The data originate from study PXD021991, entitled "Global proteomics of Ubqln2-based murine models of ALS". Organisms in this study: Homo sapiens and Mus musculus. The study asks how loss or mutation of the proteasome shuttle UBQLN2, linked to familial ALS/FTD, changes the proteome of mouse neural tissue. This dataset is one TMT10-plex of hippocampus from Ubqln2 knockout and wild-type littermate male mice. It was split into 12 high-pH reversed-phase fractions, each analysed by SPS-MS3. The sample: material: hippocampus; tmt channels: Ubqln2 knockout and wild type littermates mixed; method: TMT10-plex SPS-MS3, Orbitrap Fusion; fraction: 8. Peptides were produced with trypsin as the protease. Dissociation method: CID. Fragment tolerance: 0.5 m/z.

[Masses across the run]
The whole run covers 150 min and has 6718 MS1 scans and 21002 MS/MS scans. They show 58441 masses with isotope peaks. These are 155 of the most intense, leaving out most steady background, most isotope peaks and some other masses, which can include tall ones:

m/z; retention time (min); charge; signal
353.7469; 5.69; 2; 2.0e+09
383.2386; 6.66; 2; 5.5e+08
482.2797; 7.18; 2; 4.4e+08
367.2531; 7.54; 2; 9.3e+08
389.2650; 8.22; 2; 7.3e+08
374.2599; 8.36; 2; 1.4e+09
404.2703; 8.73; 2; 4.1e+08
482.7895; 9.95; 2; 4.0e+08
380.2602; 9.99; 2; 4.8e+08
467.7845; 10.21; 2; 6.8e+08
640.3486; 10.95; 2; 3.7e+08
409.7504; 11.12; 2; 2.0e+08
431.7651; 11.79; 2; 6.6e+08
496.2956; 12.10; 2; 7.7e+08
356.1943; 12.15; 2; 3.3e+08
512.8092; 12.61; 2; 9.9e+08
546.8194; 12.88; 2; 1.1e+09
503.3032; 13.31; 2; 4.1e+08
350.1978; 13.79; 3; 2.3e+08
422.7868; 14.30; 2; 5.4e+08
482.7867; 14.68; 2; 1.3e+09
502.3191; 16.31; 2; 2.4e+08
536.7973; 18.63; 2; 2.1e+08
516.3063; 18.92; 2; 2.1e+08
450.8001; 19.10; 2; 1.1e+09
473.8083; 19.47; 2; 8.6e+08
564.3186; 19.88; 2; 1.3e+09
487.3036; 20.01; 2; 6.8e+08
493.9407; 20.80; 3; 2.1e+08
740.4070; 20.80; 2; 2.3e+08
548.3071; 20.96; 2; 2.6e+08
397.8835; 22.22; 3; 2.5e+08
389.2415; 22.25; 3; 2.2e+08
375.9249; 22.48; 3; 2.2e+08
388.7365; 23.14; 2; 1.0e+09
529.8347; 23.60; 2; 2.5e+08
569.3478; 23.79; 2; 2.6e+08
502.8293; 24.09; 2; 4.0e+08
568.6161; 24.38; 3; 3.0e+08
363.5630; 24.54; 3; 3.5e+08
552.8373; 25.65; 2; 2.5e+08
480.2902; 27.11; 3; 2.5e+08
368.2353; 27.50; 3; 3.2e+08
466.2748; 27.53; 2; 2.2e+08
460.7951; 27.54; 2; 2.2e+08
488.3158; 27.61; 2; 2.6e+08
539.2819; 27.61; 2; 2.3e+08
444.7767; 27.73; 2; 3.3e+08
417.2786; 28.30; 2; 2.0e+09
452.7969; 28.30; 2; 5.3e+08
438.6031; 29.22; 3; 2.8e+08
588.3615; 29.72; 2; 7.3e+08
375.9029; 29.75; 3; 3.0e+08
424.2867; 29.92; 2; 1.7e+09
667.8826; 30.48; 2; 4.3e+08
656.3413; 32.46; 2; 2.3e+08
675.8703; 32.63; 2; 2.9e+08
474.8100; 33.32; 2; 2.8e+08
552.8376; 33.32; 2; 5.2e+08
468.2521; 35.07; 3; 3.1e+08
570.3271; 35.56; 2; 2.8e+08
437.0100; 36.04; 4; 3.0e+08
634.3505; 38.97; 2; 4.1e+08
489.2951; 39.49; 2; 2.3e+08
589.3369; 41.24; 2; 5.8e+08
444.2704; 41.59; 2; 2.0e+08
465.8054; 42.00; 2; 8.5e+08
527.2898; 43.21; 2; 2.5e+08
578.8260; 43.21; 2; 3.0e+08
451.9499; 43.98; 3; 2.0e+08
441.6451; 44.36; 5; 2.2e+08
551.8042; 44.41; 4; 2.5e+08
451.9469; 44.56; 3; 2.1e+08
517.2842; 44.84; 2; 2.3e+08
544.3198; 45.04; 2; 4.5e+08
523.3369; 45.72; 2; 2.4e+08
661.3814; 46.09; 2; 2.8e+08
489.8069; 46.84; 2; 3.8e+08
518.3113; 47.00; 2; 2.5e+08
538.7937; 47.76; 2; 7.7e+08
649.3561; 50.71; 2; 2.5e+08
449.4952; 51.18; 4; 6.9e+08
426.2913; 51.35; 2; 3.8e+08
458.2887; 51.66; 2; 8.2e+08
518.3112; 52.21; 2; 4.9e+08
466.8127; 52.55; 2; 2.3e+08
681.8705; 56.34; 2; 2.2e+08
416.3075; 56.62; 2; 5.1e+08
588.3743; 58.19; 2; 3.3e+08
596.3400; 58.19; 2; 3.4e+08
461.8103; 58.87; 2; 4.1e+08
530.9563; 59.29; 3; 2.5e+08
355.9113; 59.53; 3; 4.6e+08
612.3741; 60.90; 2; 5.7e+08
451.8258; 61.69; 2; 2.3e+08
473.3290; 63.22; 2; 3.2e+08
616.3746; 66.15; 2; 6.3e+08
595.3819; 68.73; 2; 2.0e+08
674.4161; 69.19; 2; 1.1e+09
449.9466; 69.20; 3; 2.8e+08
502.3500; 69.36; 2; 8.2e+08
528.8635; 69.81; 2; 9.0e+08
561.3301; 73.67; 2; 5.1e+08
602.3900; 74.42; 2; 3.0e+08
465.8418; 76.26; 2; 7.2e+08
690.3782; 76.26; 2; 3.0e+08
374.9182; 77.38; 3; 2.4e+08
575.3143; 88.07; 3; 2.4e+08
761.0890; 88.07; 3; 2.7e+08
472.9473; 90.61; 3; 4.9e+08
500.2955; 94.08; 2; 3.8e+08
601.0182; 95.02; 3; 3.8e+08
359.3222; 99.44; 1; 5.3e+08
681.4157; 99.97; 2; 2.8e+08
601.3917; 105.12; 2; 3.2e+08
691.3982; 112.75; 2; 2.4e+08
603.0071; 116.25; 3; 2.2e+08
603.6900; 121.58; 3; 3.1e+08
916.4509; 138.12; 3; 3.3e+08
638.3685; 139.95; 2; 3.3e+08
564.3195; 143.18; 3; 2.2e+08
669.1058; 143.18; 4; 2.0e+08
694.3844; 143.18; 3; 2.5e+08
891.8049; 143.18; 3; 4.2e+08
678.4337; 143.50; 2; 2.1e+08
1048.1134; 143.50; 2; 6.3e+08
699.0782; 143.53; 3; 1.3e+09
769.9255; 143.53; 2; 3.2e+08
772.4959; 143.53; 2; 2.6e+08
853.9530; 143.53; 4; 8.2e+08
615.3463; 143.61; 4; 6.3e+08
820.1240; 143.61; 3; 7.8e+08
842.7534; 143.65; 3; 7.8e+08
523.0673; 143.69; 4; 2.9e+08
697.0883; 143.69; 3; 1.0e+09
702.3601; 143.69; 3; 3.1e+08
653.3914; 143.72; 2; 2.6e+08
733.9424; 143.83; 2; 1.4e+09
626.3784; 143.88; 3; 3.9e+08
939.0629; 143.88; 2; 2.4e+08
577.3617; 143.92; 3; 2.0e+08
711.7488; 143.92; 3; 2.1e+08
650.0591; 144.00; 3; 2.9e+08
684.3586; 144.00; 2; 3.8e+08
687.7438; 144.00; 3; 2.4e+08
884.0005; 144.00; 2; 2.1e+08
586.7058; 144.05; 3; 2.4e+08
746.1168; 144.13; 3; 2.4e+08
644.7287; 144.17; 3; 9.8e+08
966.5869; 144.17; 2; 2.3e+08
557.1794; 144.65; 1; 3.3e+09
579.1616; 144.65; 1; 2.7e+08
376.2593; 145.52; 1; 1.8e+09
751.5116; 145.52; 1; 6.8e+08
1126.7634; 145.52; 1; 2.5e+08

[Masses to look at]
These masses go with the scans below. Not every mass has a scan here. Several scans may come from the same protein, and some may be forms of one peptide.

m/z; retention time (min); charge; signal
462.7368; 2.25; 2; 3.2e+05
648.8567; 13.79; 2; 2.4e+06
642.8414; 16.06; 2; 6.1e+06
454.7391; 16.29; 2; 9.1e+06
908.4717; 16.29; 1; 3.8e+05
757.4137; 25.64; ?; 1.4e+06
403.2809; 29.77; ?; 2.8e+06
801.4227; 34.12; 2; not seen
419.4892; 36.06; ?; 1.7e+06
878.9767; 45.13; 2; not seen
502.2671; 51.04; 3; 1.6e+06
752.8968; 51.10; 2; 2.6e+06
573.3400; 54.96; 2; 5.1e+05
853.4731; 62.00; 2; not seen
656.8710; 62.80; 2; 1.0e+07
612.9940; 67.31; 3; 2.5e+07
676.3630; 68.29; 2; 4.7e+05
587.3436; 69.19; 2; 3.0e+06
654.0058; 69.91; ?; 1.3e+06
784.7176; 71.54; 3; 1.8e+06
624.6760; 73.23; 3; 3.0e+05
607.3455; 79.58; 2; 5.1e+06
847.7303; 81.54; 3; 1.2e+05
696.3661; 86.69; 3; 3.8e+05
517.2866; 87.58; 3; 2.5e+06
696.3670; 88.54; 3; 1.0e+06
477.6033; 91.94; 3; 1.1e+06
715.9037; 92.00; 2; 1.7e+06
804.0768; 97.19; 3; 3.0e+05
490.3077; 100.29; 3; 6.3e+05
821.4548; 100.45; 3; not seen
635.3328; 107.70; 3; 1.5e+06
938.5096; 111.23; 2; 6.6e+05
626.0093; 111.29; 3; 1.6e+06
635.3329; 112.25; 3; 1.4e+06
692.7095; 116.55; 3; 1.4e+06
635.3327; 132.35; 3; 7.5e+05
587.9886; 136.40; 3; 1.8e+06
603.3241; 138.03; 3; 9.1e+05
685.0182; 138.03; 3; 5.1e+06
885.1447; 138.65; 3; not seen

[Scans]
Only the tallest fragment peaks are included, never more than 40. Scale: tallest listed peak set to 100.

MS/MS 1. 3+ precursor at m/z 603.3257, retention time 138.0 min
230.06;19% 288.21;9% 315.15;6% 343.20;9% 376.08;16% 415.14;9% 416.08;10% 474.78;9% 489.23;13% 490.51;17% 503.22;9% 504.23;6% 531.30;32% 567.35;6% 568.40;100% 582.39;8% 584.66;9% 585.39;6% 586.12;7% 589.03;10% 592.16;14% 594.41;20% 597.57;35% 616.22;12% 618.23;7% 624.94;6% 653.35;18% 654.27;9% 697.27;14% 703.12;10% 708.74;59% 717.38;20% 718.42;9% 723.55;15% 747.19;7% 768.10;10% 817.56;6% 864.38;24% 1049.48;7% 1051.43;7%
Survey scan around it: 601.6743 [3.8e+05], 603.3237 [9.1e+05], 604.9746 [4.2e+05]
Interpretation: (tmt)-SYNPEQIMLSAAVR
Confidence: 90%
Competing matches: n/a
Peak annotations: 416.08 (y4) | 474.78 (b6(2+)) | 503.22 (y5) | 531.30 (b7(2+)) | 594.41 (b3) | 597.57 (p-H2O(3+)) | 616.22 (y6) | 653.35 (b9(2+)) | 697.27 (b10(2+)) | 723.55 (b11-H2O(2+)) | 747.19 (y7) | 768.10 (b12(2+)) | 817.56 (b13(2+))

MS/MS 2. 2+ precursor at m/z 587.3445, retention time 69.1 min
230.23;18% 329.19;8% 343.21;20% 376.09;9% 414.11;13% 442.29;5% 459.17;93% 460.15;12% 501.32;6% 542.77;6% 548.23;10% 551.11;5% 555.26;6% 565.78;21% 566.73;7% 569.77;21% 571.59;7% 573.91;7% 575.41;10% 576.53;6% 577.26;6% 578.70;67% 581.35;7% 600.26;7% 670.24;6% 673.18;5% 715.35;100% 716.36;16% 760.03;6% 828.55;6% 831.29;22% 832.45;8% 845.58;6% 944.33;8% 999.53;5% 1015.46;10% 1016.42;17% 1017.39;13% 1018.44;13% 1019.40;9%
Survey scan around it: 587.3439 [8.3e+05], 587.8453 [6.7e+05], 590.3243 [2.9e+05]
Interpretation: (tmt)-LASVDLNGR
Confidence: 99%
Competing matches: n/a
Peak annotations: 230.23 (y4(2+)) | 343.21 (b1) | 414.11 (b2) | 442.29 (y4-NH3) | 459.17 (y4) | 460.15 (y4 isotope) | 501.32 (b3) | 578.70 (p-H2O(2+)) | 600.26 (b4) | 673.18 (y6) | 715.35 (b5) | 716.36 (b5 isotope) | 828.55 (b6) | 831.29 (y8) | 832.45 (y8 isotope) | 999.53 (b8)

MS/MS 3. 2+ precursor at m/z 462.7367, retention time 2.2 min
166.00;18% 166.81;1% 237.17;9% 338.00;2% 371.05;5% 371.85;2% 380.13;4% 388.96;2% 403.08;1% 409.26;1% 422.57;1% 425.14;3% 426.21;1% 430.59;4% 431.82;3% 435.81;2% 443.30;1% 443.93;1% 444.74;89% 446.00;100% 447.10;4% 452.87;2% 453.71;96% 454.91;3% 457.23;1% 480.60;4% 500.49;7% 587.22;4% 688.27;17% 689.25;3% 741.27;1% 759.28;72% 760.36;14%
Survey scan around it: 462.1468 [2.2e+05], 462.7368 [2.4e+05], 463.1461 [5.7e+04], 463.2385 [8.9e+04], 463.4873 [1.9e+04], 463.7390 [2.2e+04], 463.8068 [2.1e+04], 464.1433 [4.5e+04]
Interpretation: (tmt)-AAQSTAM(ox)
Confidence: 99%
Competing matches: n/a
Peak annotations: 166.00 (y1) | 237.17 (y2) | 338.00 (y3) | 425.14 (y4) | 453.71 (p-H2O(2+)) | 587.22 (b4) | 688.27 (b5) | 689.25 (b5 isotope) | 741.27 (b6-H2O) | 759.28 (b6) | 760.36 (b6 isotope)

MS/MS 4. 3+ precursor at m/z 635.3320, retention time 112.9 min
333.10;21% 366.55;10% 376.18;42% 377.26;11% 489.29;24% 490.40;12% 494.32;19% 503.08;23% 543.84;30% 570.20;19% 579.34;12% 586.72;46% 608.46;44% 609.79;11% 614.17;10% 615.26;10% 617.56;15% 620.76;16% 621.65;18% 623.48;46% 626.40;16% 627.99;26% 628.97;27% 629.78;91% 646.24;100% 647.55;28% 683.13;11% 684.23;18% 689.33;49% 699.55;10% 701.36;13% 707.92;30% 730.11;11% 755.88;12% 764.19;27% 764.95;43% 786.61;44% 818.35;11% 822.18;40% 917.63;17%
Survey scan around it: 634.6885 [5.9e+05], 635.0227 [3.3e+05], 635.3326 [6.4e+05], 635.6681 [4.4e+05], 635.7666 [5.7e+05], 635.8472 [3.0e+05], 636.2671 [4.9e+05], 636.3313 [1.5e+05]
Interpretation: (tmt)-LATMPPM(ox)VEGEGLASR
Confidence: 90%
Competing matches: n/a
Peak annotations: 333.10 (y3) | 503.08 (y5) | 543.84 (b8(2+)) | 608.46 (b9(2+)) | 614.17 (y6-H2O) | 627.99 (b10-H2O(2+)) | 629.78 (y12(2+)) | 646.24 (b4) | 689.33 (y7) | 701.36 (b11(2+)) | 730.11 (b12(2+)) | 786.61 (b13(2+)) | 818.35 (y8) | 822.18 (b14(2+))

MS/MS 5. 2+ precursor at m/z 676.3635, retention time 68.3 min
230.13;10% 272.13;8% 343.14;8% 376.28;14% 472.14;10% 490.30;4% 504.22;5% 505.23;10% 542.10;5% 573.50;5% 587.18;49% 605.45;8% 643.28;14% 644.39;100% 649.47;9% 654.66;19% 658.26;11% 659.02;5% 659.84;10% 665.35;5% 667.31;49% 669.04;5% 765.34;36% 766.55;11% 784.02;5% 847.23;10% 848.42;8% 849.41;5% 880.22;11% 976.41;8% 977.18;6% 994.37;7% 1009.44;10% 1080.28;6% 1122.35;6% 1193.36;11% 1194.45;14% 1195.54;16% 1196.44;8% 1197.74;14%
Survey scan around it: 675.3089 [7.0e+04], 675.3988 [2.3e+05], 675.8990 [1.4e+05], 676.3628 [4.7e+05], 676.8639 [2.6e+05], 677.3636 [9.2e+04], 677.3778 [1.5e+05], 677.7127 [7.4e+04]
Interpretation: (tmt)-LEDMEEK(tmt)
Confidence: 60%
Competing matches: anything else, probability 40%
Peak annotations: 343.14 (b1) | 376.28 (y1) | 472.14 (b2) | 505.23 (y2) | 587.18 (b3) | 667.31 (p-H2O(2+)) | 765.34 (y4) | 847.23 (b5) | 880.22 (y5) | 976.41 (b6) | 1009.44 (y6)

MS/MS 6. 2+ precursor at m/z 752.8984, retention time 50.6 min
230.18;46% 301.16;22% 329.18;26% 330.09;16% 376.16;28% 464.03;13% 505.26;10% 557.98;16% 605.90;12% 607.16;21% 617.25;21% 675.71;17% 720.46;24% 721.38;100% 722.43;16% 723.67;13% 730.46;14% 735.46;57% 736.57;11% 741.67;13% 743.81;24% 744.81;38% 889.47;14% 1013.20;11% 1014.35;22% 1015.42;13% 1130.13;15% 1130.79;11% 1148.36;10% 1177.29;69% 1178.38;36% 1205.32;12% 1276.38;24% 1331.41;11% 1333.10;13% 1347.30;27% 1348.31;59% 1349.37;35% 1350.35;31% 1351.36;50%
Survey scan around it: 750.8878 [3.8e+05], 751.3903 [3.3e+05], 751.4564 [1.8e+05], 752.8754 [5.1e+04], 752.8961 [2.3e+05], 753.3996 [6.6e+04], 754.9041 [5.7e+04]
Interpretation: (tmt)-VYGQYC(cam)EK(tmt)
Confidence: 90%
Competing matches: n/a
Peak annotations: 301.16 (a1) | 329.18 (b1) | 376.16 (y1) | 505.26 (y2) | 743.81 (p-H2O(2+)) | 744.81 (p-NH3(2+))

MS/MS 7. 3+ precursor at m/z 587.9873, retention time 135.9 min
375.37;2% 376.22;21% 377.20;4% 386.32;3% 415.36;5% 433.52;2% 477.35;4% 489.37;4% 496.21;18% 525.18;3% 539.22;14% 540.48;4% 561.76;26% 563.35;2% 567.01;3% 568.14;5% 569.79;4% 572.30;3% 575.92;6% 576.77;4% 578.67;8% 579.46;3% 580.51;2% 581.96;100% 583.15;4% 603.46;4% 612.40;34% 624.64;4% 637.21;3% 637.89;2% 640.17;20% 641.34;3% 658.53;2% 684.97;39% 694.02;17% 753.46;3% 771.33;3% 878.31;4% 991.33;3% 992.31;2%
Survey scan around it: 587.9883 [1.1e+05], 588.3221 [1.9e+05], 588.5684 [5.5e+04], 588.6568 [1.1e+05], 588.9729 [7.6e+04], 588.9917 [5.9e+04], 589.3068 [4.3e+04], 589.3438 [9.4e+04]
Interpretation: (tmt)-DYELQLMTYK(tmt)
Confidence: 99%
Competing matches: n/a
Peak annotations: 376.22 (y1) | 377.20 (y1 isotope) | 496.21 (b6(2+)) | 539.22 (y2) | 561.76 (b7(2+)) | 563.35 (y7(2+)) | 581.96 (p-H2O(3+)) | 612.40 (b8(2+)) | 637.21 (b3) | 640.17 (y3) | 641.34 (y3 isotope) | 684.97 (b9-H2O(2+)) | 694.02 (b9(2+)) | 771.33 (y4) | 878.31 (b5) | 991.33 (b6) | 992.31 (b6 isotope)

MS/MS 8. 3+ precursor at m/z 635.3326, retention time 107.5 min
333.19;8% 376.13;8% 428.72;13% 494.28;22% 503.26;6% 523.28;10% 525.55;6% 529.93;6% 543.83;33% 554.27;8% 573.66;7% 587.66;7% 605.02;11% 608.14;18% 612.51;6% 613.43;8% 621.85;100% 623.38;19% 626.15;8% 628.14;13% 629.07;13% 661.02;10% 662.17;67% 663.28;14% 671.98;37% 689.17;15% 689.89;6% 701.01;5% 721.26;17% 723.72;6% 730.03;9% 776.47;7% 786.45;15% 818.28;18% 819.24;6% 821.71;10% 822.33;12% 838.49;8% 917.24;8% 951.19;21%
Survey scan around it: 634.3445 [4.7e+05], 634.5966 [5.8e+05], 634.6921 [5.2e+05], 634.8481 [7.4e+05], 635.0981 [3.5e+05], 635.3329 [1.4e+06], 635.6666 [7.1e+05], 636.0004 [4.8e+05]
The same precursor as scan 4, but 5 min earlier. A modification may sit on another residue here, which would move the fragments between the two sites. Shared peaks include scan 4's b9(2+), b12(2+), b13(2+), b14(2+), y3, y5, y7 and y8.
Interpretation: (tmt)-LATM(ox)PPMVEGEGLASR
Confidence: 90%
Competing matches: n/a
Peak annotations: 333.19 (y3) | 494.28 (b7(2+)) | 503.26 (y5) | 543.83 (b8(2+)) | 608.14 (b9(2+)) | 621.85 (y12(2+)) | 662.17 (b4) | 663.28 (b4 isotope) | 689.17 (y7) | 730.03 (b12(2+)) | 786.45 (b13(2+)) | 818.28 (y8) | 819.24 (y8 isotope) | 822.33 (b14(2+)) | 838.49 (b6-H2O) | 917.24 (y9)

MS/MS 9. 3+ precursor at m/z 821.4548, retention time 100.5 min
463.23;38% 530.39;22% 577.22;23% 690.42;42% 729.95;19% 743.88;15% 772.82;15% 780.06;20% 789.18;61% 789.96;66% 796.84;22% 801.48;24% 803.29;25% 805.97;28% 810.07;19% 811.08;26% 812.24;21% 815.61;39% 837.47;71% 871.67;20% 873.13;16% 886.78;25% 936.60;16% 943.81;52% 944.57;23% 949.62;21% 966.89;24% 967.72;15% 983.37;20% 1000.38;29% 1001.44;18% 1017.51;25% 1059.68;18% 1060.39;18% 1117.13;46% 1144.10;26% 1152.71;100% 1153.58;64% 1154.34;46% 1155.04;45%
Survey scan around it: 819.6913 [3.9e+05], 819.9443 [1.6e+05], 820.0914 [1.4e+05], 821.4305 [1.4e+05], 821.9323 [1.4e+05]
Interpretation: (tmt)-NSVSINRPAMSASEVNISK(tmt)
Confidence: 99%
Competing matches: n/a
Peak annotations: 463.23 (y2) | 530.39 (b3) | 690.42 (y4) | 772.82 (b13(2+)) | 789.18 (y5) | 810.07 (y13(2+)) | 815.61 (p-H2O(3+)) | 837.47 (b14(2+)) | 886.78 (b15(2+)) | 943.81 (b16(2+)) | 966.89 (y16(2+)) | 1000.38 (b7 or b17(2+)) | 1060.39 (y18(2+))

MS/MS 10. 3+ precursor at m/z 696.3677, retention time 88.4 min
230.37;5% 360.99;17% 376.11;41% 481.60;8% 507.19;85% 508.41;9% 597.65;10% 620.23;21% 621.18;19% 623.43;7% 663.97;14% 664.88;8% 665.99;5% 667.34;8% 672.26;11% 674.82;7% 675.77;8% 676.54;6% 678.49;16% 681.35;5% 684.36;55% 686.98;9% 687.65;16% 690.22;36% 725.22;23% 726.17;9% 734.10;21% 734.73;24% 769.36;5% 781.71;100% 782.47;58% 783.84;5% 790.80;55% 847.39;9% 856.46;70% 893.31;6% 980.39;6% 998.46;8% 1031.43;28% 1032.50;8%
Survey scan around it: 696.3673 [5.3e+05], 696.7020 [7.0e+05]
Interpretation: no confident match

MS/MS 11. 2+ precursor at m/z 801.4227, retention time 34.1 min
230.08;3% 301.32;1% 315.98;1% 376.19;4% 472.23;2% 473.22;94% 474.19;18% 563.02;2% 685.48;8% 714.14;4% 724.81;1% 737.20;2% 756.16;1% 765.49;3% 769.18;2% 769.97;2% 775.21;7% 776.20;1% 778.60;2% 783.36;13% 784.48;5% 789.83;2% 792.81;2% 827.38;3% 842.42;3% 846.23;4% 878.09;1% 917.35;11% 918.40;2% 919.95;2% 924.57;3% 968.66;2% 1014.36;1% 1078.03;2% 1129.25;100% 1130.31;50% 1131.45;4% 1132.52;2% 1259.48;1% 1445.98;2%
Interpretation: (tmt)-GQC(cam)AEAAPDPK(tmt)
Confidence: 98%
Competing matches: n/a
Peak annotations: 376.19 (y1) | 473.22 (y2) | 474.19 (y2 isotope) | 685.48 (y4) | 775.21 (b5) | 776.20 (b5 isotope) | 827.38 (y6) | 846.23 (b6) | 917.35 (b7) | 918.40 (b7 isotope) | 1014.36 (b8) | 1129.25 (b9) | 1130.31 (b9 isotope)

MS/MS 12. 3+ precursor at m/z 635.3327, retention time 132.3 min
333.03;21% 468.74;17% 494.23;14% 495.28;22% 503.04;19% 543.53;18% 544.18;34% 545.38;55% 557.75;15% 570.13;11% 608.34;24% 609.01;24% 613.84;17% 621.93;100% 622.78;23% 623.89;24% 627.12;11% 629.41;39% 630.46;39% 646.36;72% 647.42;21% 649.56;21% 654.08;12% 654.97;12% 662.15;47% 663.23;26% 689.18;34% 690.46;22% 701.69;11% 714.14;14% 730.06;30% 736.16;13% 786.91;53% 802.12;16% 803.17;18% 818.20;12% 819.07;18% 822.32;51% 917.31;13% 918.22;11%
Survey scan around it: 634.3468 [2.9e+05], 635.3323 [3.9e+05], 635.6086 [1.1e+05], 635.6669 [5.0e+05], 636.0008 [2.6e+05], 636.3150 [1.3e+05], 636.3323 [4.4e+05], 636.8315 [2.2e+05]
Same precursor as scan 8, but 25 min later. A modification may sit on another residue here, which would move the fragments between the two sites. The peaks in common include that scan's b8(2+), b9(2+), b12(2+), y3, y5, y7, y8 and y9.
Interpretation: (tmt)-LATMPPM(ox)VEGEGLASR
Confidence: 70%
Competing matches: (tmt)-LATM(ox)PPMVEGEGLASR, probability 20%
Peak annotations, taking the likeliest candidate: 333.03 (y3) | 503.04 (y5) | 544.18 (b8(2+)) | 608.34 (b9(2+)) | 629.41 (p-H2O(3+)) | 646.36 (b4) | 647.42 (b4 isotope) | 689.18 (y7) | 701.69 (b11(2+)) | 730.06 (b12(2+)) | 818.20 (y8) | 822.32 (b14(2+) or b6-H2O) | 917.31 (y9)

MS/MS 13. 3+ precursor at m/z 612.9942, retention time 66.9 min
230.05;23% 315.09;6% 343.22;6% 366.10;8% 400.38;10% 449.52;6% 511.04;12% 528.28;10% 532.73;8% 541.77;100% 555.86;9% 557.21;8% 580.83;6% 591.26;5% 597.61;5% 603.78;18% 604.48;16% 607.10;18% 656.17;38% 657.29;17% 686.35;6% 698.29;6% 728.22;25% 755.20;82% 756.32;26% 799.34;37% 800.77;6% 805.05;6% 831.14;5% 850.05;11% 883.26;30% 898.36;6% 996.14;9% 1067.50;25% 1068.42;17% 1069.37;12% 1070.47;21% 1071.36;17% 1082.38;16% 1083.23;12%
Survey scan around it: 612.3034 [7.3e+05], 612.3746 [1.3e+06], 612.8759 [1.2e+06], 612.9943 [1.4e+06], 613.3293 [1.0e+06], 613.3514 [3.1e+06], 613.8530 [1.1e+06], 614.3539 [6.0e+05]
Interpretation: (tmt)-TPEVVPSVAAEESHR
Confidence: 99%
Competing matches: n/a
Peak annotations: 400.38 (y7(2+)) | 449.52 (y8(2+)) | 511.04 (y4-NH3 or b8-H2O(2+)) | 528.28 (y4) | 532.73 (y10-H2O(2+)) | 541.77 (y10(2+)) | 557.21 (b3) | 607.10 (p-H2O(3+)) | 656.17 (b4) | 728.22 (y6) | 755.20 (b5) | 756.32 (b5 isotope) | 799.34 (y7) | 898.36 (y8) | 1082.38 (y10) | 1083.23 (y10 isotope)

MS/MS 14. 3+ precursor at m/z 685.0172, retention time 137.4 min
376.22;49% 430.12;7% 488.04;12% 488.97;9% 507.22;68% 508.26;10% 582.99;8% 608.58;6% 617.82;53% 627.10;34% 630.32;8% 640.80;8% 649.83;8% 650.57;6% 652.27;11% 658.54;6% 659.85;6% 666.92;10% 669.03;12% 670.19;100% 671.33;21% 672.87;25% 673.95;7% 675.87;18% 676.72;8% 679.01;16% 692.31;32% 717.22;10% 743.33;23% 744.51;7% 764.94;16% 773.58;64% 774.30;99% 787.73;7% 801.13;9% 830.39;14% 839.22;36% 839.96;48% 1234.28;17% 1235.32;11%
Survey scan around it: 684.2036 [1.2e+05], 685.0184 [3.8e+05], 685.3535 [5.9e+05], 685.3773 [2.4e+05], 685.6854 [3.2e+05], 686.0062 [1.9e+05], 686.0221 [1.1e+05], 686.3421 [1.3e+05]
Interpretation: (tmt)-EASILSYDGSMYMK(tmt)
Confidence: 80%
Competing matches: (tmt)-EATVLSYDGSMYMK(tmt), probability 20%
Peak annotations, taking the likeliest candidate: 376.22 (y1) | 430.12 (b2) | 507.22 (y2) | 508.26 (y2 isotope) | 617.82 (b10-H2O(2+)) | 627.10 (b10(2+)) | 630.32 (b4) | 652.27 (y3-H2O) | 670.19 (y3) | 671.33 (y3 isotope) | 679.01 (p-H2O(3+)) | 692.31 (b11(2+)) | 743.33 (b5) | 744.51 (b5 isotope) | 764.94 (b12-H2O(2+)) | 774.30 (b12(2+)) | 830.39 (b6) | 839.22 (b13(2+))

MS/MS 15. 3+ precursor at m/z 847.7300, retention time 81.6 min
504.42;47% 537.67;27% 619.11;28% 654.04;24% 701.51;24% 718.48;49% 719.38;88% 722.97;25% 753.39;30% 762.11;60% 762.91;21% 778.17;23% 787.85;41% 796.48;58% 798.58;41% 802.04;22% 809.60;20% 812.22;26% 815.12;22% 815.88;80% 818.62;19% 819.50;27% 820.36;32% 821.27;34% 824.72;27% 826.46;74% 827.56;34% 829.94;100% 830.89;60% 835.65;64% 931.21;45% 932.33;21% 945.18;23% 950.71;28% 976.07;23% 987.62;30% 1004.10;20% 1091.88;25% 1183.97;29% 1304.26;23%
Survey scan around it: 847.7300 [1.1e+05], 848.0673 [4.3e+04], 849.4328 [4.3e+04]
Interpretation: (tmt)-NVADLDSFQSESSSPQDSNQR at M+1
Confidence: 85%
Competing matches: anything else, probability 15%
Peak annotations: 504.42 (y4) | 619.11 (y5) | 654.04 (b10(2+)) | 718.48 (b11(2+)) | 762.11 (b12(2+)) | 796.48 (b13-H2O(2+)) | 798.58 (y14(2+)) | 931.21 (y8) | 932.33 (y8 isotope) | 1183.97 (b20(2+))

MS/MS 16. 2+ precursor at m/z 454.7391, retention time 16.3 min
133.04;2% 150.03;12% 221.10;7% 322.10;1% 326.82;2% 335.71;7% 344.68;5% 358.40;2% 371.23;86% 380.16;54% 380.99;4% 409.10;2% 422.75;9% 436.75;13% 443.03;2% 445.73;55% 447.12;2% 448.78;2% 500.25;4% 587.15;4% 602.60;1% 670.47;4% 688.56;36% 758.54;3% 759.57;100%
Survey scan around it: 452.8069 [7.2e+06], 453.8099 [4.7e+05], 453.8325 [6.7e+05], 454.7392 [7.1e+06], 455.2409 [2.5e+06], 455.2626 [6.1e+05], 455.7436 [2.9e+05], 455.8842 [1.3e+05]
Compared with scan 3, this peptide measures about 16.00 Da lighter. Recurring here: that scan's b4 and b6. Shifted by that mass: scan 3's y1 to 150.03, y2 to 221.10, y3 to 322.10, y4 to 409.10.
Interpretation: (tmt)-AAQSTAM
Confidence: 98%
Competing matches: n/a
Peak annotations: 150.03 (y1) | 221.10 (y2) | 322.10 (y3) | 409.10 (y4) | 445.73 (p-H2O(2+)) | 500.25 (b3) | 587.15 (b4) | 670.47 (b5-H2O) | 759.57 (b6)

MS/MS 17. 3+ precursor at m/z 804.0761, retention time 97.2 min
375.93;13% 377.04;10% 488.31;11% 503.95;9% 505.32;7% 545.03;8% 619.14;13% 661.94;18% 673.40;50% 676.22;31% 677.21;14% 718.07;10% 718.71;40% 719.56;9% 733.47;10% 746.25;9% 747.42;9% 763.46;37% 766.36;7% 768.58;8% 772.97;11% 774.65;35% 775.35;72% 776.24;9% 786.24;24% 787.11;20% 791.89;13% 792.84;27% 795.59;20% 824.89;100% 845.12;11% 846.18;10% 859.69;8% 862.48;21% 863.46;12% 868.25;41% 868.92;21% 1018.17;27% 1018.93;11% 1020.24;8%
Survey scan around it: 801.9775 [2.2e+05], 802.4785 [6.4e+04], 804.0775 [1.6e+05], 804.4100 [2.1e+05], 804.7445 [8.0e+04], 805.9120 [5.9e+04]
Interpretation: (tmt)-DGTDDPSYNGALIVSGNEK(tmt)
Confidence: 99%
Competing matches: n/a
Peak annotations: 375.93 (y1) | 505.32 (y2) | 545.03 (y8(2+)) | 619.14 (y3) | 661.94 (b11(2+)) | 676.22 (y4) | 677.21 (y4 isotope) | 718.71 (b12(2+)) | 746.25 (y5-NH3) | 747.42 (y12(2+)) | 763.46 (y5) | 775.35 (b13(2+)) | 824.89 (b14(2+)) | 862.48 (y6) | 863.46 (y6 isotope) | 868.25 (b15(2+)) | 1018.17 (b18(2+))

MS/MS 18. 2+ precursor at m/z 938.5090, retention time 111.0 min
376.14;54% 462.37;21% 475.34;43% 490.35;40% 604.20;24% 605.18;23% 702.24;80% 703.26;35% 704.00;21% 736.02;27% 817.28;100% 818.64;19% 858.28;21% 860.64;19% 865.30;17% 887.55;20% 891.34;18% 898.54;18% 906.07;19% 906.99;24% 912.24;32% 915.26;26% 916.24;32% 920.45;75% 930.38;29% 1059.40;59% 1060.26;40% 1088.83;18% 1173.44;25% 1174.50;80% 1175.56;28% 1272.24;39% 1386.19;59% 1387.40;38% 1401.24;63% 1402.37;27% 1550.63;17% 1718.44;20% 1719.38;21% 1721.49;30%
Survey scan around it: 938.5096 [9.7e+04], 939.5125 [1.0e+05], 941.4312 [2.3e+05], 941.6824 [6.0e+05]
Interpretation: (tmt)-PYPDDENLVEVK(tmt)
Confidence: 99%
Competing matches: n/a
Peak annotations: 376.14 (y1) | 475.34 (y2) | 604.20 (y3) | 702.24 (b4) | 817.28 (b5) | 930.38 (y6) | 1059.40 (y7) | 1173.44 (b8) | 1174.50 (y8) | 1175.56 (y8 isotope)

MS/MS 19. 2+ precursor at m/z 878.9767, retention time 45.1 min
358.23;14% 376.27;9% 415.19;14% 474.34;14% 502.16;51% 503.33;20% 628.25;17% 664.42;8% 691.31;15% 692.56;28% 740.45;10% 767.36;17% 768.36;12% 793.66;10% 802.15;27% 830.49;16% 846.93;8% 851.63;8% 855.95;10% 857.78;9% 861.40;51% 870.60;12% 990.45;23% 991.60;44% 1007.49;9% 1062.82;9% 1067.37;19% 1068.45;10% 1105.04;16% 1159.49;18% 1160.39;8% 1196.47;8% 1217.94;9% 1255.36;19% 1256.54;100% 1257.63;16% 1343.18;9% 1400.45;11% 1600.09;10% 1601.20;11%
Interpretation: (tmt)-QGSPPAPSDESVK(tmt)
Confidence: 99%
Competing matches: n/a
Peak annotations: 358.23 (b1 or y1-H2O) | 376.27 (y1) | 415.19 (b2) | 474.34 (a3) | 502.16 (b3) | 503.33 (b3 isotope) | 628.25 (y10(2+)) | 691.31 (y4) | 767.36 (b6) | 990.45 (y7)

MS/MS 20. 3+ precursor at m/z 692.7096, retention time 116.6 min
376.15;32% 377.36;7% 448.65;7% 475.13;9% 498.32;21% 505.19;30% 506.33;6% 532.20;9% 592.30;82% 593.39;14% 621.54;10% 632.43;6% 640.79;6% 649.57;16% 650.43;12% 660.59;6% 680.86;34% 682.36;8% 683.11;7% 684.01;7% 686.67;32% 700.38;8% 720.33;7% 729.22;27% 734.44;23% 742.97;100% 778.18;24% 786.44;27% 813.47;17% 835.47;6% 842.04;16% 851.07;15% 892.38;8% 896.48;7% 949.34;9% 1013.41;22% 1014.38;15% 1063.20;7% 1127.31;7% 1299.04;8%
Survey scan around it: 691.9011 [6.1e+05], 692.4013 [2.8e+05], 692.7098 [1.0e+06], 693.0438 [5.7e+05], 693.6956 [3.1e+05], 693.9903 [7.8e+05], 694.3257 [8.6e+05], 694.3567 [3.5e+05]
Interpretation: (tmt)-LNENLTVNGGGWSEK(tmt)
Confidence: 99%
Competing matches: n/a
Peak annotations: 376.15 (y1) | 475.13 (y7(2+)) | 498.32 (b7-H2O(2+)) | 505.19 (y2) | 506.33 (y2 isotope) | 532.20 (y8(2+)) | 592.30 (y3) | 593.39 (y3 isotope) | 621.54 (b10(2+)) | 632.43 (y10(2+)) | 640.79 (b11-H2O(2+)) | 649.57 (b11(2+)) | 682.36 (b4-H2O) | 686.67 (p-H2O(3+)) | 700.38 (b4) | 742.97 (b12(2+)) | 778.18 (y4) | 786.44 (b13(2+)) | 813.47 (b5) | 835.47 (y5) | 842.04 (b14-H2O(2+)) | 851.07 (b14(2+)) | 892.38 (y6) | 896.48 (b6-H2O) | 949.34 (y7) | 1013.41 (b7) | 1014.38 (b7 isotope) | 1063.20 (y8) | 1127.31 (b8)

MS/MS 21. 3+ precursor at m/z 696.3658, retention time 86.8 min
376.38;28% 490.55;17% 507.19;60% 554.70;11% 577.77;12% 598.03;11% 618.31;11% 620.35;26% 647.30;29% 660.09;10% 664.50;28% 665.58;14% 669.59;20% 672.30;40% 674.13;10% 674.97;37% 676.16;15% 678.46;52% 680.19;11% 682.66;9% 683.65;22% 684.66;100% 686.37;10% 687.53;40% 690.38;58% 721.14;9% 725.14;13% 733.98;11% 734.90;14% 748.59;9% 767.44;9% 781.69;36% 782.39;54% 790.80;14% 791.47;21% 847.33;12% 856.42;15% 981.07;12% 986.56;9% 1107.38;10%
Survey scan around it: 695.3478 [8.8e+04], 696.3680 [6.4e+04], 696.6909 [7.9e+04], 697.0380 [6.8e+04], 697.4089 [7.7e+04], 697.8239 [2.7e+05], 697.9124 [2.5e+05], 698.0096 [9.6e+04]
Interpretation: (tmt)-NYISNSAQSN(deam)GTLMK(tmt)
Confidence: 80%
Competing matches: (tmt)-N(deam)YISNSAQSNGTLMK(tmt), probability 10%
Peak annotations, taking the likeliest candidate: 376.38 (y1) | 490.55 (b7(2+) or y7(2+)) | 507.19 (b2 or y2) | 554.70 (y8(2+) or b8(2+)) | 598.03 (b9(2+)) | 620.35 (y3 or b3) | 674.97 (b11-H2O(2+)) | 683.65 (b11(2+)) | 690.38 (p-H2O(3+)) | 790.80 (b13(2+) or y13(2+)) | 847.33 (b14-H2O(2+)) | 856.42 (b14(2+)) | 1107.38 (b8)

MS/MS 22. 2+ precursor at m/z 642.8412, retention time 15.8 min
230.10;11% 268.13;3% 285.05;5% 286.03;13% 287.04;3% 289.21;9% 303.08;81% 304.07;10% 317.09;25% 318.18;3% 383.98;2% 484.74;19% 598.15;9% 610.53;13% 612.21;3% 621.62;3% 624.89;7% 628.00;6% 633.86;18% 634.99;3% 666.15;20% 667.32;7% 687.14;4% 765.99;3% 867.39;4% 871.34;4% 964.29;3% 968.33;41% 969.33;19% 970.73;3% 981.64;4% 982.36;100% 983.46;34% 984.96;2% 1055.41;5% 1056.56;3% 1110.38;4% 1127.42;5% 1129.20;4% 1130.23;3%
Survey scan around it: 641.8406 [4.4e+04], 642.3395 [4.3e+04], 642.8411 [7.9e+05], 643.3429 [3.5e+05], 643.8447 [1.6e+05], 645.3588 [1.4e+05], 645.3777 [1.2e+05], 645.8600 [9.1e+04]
Interpretation: (tmt)-SPPSPATDQR
Confidence: 99%
Competing matches: n/a
Peak annotations: 285.05 (y2-H2O) | 286.03 (y2-NH3) | 289.21 (a1) | 303.08 (y2) | 317.09 (b1) | 484.74 (y9(2+)) | 598.15 (b4) | 633.86 (p-H2O(2+)) | 687.14 (y6) | 867.39 (b7) | 871.34 (y8) | 964.29 (b8-H2O) | 968.33 (y9) | 969.33 (y9 isotope) | 982.36 (b8) | 983.46 (b8 isotope) | 1110.38 (b9)

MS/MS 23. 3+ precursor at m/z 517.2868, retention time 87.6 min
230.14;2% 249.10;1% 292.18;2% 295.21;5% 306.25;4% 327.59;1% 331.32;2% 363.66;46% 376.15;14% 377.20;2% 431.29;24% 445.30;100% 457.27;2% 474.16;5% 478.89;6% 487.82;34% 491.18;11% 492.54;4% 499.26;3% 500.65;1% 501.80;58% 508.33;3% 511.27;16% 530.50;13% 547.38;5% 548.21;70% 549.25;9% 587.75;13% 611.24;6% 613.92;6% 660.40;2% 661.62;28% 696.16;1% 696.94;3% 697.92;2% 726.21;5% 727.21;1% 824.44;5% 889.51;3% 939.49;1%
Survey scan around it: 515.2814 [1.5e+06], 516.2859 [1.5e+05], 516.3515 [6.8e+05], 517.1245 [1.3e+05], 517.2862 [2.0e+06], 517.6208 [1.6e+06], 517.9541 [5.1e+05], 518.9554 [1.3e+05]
Interpretation: (tmt)-MLHDYIGDK(tmt)
Confidence: 99%
Competing matches: n/a
Peak annotations: 306.25 (b3(2+)) | 363.66 (b4(2+)) | 376.15 (y1) | 377.20 (y1 isotope) | 445.30 (b5(2+)) | 491.18 (y2) | 501.80 (b6(2+)) | 511.27 (p-H2O(3+)) | 530.50 (b7(2+)) | 548.21 (y3) | 549.25 (y3 isotope) | 587.75 (b8(2+)) | 611.24 (b3) | 726.21 (b4) | 727.21 (b4 isotope) | 824.44 (y5) | 889.51 (b5)

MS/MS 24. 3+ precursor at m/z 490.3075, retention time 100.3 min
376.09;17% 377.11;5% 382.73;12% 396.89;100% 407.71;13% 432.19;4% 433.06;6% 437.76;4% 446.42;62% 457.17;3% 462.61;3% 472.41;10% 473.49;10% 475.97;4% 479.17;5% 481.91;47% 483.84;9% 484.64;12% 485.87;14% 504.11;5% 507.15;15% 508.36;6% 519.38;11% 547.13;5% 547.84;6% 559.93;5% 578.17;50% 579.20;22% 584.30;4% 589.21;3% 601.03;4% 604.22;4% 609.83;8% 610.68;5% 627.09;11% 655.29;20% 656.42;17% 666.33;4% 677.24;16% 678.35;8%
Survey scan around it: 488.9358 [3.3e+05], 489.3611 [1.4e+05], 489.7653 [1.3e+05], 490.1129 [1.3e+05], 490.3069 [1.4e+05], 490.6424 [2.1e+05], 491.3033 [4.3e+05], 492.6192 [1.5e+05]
Interpretation: (tmt)-AIGLAHVAMK(tmt)
Confidence: 98%
Competing matches: n/a
Peak annotations: 376.09 (y1) | 377.11 (y1 isotope) | 396.89 (b6(2+)) | 407.71 (y5(2+)) | 446.42 (b7(2+)) | 481.91 (b8(2+)) | 507.15 (y2) | 547.13 (b9(2+)) | 578.17 (y3) | 579.20 (y3 isotope) | 584.30 (b4) | 655.29 (b5) | 677.24 (y4) | 678.35 (y4 isotope)

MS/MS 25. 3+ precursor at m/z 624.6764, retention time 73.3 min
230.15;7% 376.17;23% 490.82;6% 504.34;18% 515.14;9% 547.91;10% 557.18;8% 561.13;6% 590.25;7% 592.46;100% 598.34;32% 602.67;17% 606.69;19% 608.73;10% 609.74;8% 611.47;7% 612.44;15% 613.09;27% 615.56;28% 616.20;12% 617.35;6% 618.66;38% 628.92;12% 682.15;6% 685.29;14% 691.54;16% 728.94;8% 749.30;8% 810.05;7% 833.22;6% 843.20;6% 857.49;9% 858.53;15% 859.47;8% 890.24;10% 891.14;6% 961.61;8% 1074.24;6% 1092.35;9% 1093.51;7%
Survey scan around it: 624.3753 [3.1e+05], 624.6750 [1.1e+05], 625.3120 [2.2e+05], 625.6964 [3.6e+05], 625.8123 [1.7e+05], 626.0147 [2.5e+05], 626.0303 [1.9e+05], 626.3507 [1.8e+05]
Interpretation: (tmt)-EELQLDHSTVDK(tmt)
Confidence: 95%
Competing matches: n/a
Peak annotations: 376.17 (y1) | 547.91 (b7(2+)) | 590.25 (y3) | 618.66 (p-H2O(3+)) | 691.54 (b10(2+) or y4)

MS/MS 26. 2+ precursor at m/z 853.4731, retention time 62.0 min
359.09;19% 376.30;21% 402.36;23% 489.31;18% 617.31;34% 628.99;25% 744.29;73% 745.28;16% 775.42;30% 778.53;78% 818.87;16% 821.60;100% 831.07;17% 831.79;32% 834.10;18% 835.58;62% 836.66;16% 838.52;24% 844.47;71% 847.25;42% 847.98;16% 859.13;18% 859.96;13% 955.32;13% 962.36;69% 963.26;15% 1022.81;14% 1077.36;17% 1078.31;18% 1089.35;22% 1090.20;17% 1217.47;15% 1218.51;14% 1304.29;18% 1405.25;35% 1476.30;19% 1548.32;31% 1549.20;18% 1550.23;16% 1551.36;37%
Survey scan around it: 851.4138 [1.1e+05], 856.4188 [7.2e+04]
Interpretation: (tmt)-ATVQDDTEQLK(tmt)
Confidence: 99%
Competing matches: n/a
Peak annotations: 359.09 (y1-NH3) | 376.30 (y1) | 489.31 (y2) | 617.31 (y3) | 628.99 (b4) | 744.29 (b5) | 745.28 (b5 isotope) | 844.47 (p-H2O(2+)) | 847.25 (y5) | 859.13 (b6) | 962.36 (y6) | 963.26 (y6 isotope) | 1077.36 (y7) | 1089.35 (b8) | 1090.20 (b8 isotope) | 1217.47 (b9) | 1218.51 (b9 isotope) | 1304.29 (y9) | 1405.25 (y10)

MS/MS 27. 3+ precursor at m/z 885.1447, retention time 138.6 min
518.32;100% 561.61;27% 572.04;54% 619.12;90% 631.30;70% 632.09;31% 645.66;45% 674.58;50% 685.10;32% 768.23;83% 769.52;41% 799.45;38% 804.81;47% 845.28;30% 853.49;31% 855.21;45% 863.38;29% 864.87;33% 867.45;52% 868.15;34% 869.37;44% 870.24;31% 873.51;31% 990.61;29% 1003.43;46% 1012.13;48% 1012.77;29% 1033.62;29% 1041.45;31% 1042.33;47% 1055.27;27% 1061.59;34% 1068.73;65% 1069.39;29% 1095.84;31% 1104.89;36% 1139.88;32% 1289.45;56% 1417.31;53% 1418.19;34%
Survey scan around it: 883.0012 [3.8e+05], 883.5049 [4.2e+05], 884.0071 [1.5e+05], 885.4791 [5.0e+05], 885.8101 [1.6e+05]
Interpretation: (tmt)-GGIDINTC(cam)NQN(deam)GLNALHLAAK(tmt)
Confidence: 60%
Competing matches: (tmt)-GGIDINTC(cam)N(deam)QNGLNALHLAAK(tmt), probability 5%; anything else, probability 35%
Peak annotations, taking the likeliest candidate: 518.32 (y3) | 572.04 (b4) | 619.12 (y10(2+) or y15(3+)) | 631.30 (y4) | 685.10 (b5) | 768.23 (y5) | 863.38 (y6-H2O) | 1012.13 (b17(2+)) | 1041.45 (y17(2+)) | 1068.73 (b18(2+)) | 1139.88 (b20(2+)) | 1417.31 (b11) | 1418.19 (b11 isotope)

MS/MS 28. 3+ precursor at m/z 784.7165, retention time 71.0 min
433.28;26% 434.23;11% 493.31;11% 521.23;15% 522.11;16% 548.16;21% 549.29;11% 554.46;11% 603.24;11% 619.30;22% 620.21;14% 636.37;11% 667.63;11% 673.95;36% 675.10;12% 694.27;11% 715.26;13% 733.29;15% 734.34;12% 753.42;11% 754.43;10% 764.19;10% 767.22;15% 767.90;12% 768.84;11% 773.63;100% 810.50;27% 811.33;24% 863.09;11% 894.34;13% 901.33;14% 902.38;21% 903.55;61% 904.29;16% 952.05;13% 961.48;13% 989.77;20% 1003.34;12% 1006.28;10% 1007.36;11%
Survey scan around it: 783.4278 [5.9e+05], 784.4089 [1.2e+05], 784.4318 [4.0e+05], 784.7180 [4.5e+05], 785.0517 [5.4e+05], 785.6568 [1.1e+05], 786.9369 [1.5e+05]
Interpretation: (tmt)-TEPSAWTQDTGDTNAN(deam)GK(tmt)
Confidence: 70%
Competing matches: anything else, probability 30%
Peak annotations: 433.28 (y2) | 548.16 (y3) | 554.46 (y9(2+)) | 619.30 (y4) | 673.95 (b10(2+)) | 715.26 (b5) | 733.29 (y5) | 810.50 (b13(2+) or y13-H2O(2+)) | 901.33 (b6) | 1006.28 (y8)

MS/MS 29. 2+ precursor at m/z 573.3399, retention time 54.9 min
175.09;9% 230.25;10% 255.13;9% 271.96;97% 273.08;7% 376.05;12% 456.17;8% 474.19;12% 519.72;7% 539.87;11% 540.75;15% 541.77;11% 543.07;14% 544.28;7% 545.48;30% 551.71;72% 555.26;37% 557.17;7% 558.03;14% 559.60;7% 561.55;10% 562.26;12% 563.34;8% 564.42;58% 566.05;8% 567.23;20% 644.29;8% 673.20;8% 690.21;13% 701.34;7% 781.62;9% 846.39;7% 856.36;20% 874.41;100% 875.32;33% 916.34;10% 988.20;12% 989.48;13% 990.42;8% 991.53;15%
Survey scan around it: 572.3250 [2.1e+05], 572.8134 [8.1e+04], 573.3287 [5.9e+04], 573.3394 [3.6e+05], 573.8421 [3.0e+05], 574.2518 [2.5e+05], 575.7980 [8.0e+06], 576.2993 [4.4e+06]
Interpretation: (tmt)-SLLTTEPR
Confidence: 95%
Competing matches: n/a
Peak annotations: 175.09 (y1) | 255.13 (y2-NH3) | 271.96 (y2) | 543.07 (b3) | 564.42 (p-H2O(2+)) | 644.29 (b4) | 846.39 (a6) | 856.36 (b6-H2O) | 874.41 (b6) | 875.32 (b6 isotope)

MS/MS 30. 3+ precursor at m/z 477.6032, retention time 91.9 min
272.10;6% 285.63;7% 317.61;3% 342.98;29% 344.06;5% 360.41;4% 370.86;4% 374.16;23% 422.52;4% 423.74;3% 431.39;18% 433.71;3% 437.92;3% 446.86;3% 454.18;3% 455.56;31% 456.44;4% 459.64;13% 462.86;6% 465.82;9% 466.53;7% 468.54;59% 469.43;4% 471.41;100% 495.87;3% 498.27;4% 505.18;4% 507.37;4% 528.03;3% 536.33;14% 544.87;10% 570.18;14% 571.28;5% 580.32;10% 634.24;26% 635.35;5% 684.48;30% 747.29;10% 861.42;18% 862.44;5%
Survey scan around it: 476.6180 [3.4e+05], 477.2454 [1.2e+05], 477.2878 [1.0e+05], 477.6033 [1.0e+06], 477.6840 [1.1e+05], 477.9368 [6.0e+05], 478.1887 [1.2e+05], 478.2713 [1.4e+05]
Interpretation: (tmt)-FQELNVQAPR
Confidence: 99%
Competing matches: n/a
Peak annotations: 272.10 (y2) | 285.63 (y5(2+)) | 342.98 (y3 or y6(2+)) | 374.16 (b4(2+)) | 431.39 (b5(2+)) | 454.18 (y4-NH3) | 505.18 (b2) | 544.87 (b7(2+)) | 570.18 (y5) | 580.32 (b8(2+)) | 634.24 (b3) | 635.35 (b3 isotope) | 684.48 (y6) | 747.29 (b4) | 861.42 (b5) | 862.44 (b5 isotope)

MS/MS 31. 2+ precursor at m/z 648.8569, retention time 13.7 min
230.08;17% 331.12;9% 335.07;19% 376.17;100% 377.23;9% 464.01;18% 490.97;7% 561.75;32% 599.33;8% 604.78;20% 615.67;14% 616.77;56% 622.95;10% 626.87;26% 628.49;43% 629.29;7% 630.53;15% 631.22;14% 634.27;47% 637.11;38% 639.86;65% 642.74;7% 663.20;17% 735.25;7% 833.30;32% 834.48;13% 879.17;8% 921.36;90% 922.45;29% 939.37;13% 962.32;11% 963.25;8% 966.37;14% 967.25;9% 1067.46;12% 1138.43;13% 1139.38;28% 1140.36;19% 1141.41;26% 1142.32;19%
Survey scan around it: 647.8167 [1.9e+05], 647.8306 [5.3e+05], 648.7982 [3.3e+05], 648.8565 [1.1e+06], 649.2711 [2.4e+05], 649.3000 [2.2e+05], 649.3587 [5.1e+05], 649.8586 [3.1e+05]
Interpretation: (tmt)-TSSETADK(tmt)
Confidence: 99%
Competing matches: n/a
Peak annotations: 331.12 (b1) | 376.17 (y1) | 377.23 (y1 isotope) | 634.27 (b4) | 639.86 (p-H2O(2+)) | 663.20 (y4) | 735.25 (b5) | 921.36 (b7) | 922.45 (b7 isotope) | 966.37 (y7) | 967.25 (y7 isotope)

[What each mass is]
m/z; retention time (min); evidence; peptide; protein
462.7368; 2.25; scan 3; (tmt)-AAQSTAM(ox); Nsf
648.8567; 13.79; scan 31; (tmt)-TSSETADK(tmt); Capn7
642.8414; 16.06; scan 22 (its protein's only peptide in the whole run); (tmt)-SPPSPATDQR; Carmil2 (rests on one peptide)
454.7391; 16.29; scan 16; (tmt)-AAQSTAM; Nsf
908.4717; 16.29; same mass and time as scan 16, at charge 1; (tmt)-AAQSTAM; Nsf
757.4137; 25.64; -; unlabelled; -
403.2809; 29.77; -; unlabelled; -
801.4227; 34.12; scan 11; (tmt)-GQC(cam)AEAAPDPK(tmt); Itgb8
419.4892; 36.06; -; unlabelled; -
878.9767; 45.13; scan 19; (tmt)-QGSPPAPSDESVK(tmt); Hebp1
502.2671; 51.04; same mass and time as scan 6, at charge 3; (tmt)-VYGQYC(cam)EK(tmt); Itgb8
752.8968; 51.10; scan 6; (tmt)-VYGQYC(cam)EK(tmt); Itgb8
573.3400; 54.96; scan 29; (tmt)-SLLTTEPR; Gtdc1
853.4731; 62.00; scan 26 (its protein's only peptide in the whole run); (tmt)-ATVQDDTEQLK(tmt); Adnp (rests on one peptide)
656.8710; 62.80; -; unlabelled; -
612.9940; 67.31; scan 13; (tmt)-TPEVVPSVAAEESHR; Ank2
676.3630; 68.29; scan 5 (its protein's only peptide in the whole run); (tmt)-LEDMEEK(tmt) (uncertain); Fam184a, if the peptide is right (rests on one peptide)
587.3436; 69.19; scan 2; (tmt)-LASVDLNGR; Nrxn3 (or a close relative)
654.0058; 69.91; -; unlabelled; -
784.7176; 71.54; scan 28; (tmt)-TEPSAWTQDTGDTNAN(deam)GK(tmt) (uncertain); Mtdh, if the peptide is right
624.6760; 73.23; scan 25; (tmt)-EELQLDHSTVDK(tmt); Arhgef28
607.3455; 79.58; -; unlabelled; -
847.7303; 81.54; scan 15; (tmt)-NVADLDSFQSESSSPQDSNQR at M+1; Arhgef28
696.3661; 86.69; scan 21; (tmt)-NYISNSAQSN(deam)GTLMK(tmt) (site uncertain); Nrxn3
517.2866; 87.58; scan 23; (tmt)-MLHDYIGDK(tmt); Npepps (or a close relative)
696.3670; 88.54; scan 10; unlabelled; -
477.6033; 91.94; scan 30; (tmt)-FQELNVQAPR; Lgi1
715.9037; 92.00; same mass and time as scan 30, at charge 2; (tmt)-FQELNVQAPR; Lgi1
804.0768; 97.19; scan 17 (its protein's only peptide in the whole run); (tmt)-DGTDDPSYNGALIVSGNEK(tmt); Abca8b (rests on one peptide)
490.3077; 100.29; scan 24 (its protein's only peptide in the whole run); (tmt)-AIGLAHVAMK(tmt); Ttc27 (rests on one peptide)
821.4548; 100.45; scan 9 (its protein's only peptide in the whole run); (tmt)-NSVSINRPAMSASEVNISK(tmt); Ddhd2 (rests on one peptide)
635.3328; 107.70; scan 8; (tmt)-LATM(ox)PPMVEGEGLASR; Ank2
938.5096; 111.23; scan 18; (tmt)-PYPDDENLVEVK(tmt); Npepps (or a close relative)
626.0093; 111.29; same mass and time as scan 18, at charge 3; (tmt)-PYPDDENLVEVK(tmt); Npepps (or a close relative)
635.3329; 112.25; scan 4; (tmt)-LATMPPM(ox)VEGEGLASR; Ank2
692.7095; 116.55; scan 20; (tmt)-LNENLTVNGGGWSEK(tmt); Mtdh
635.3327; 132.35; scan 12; (tmt)-LATMPPM(ox)VEGEGLASR (site uncertain); Ank2
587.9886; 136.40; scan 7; (tmt)-DYELQLMTYK(tmt); Macf1
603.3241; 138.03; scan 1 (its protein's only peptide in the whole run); (tmt)-SYNPEQIMLSAAVR; Gdpd5 (rests on one peptide)
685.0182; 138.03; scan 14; (tmt)-EASILSYDGSMYMK(tmt) (uncertain); Nrxn3, if the peptide is right
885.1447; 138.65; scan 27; (tmt)-GGIDINTC(cam)NQN(deam)GLNALHLAAK(tmt) (uncertain); Ank2, if the peptide is right

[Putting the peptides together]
- Scans 2 and 21: 2 peptides of Neurexin-3 (Nrxn3, Q6P9K9). These scans cover residues 1019-1027 and 1535-1549 of its 1571 residues. 1 of the peptides could also come from a close relative. Scan 14 may belong here too.
- Scans 4, 8, 12 and 13: 2 peptides of Ankyrin-2 (Ank2, Q8C8R3). These scans cover residues 1014-1029 and 2059-2073 of its 3898 residues. Scan 27 may belong here too.
- Scans 6 and 11: 2 peptides of Integrin beta-8 (Itgb8, Q0VBD0). These scans cover residues 479-489 and 540-547 of its 767 residues.
- Scans 15 and 25: 2 peptides of Rho guanine nucleotide exchange factor 28 (Arhgef28, P97433). These scans cover residues 878-889 and 1644-1664 of its 1700 residues.
- Scans 18 and 23: 2 peptides of Puromycin-sensitive aminopeptidase (Npepps, Q11011). These scans cover residues 224-235 and 448-456 of its 920 residues. Each could also come from a close relative.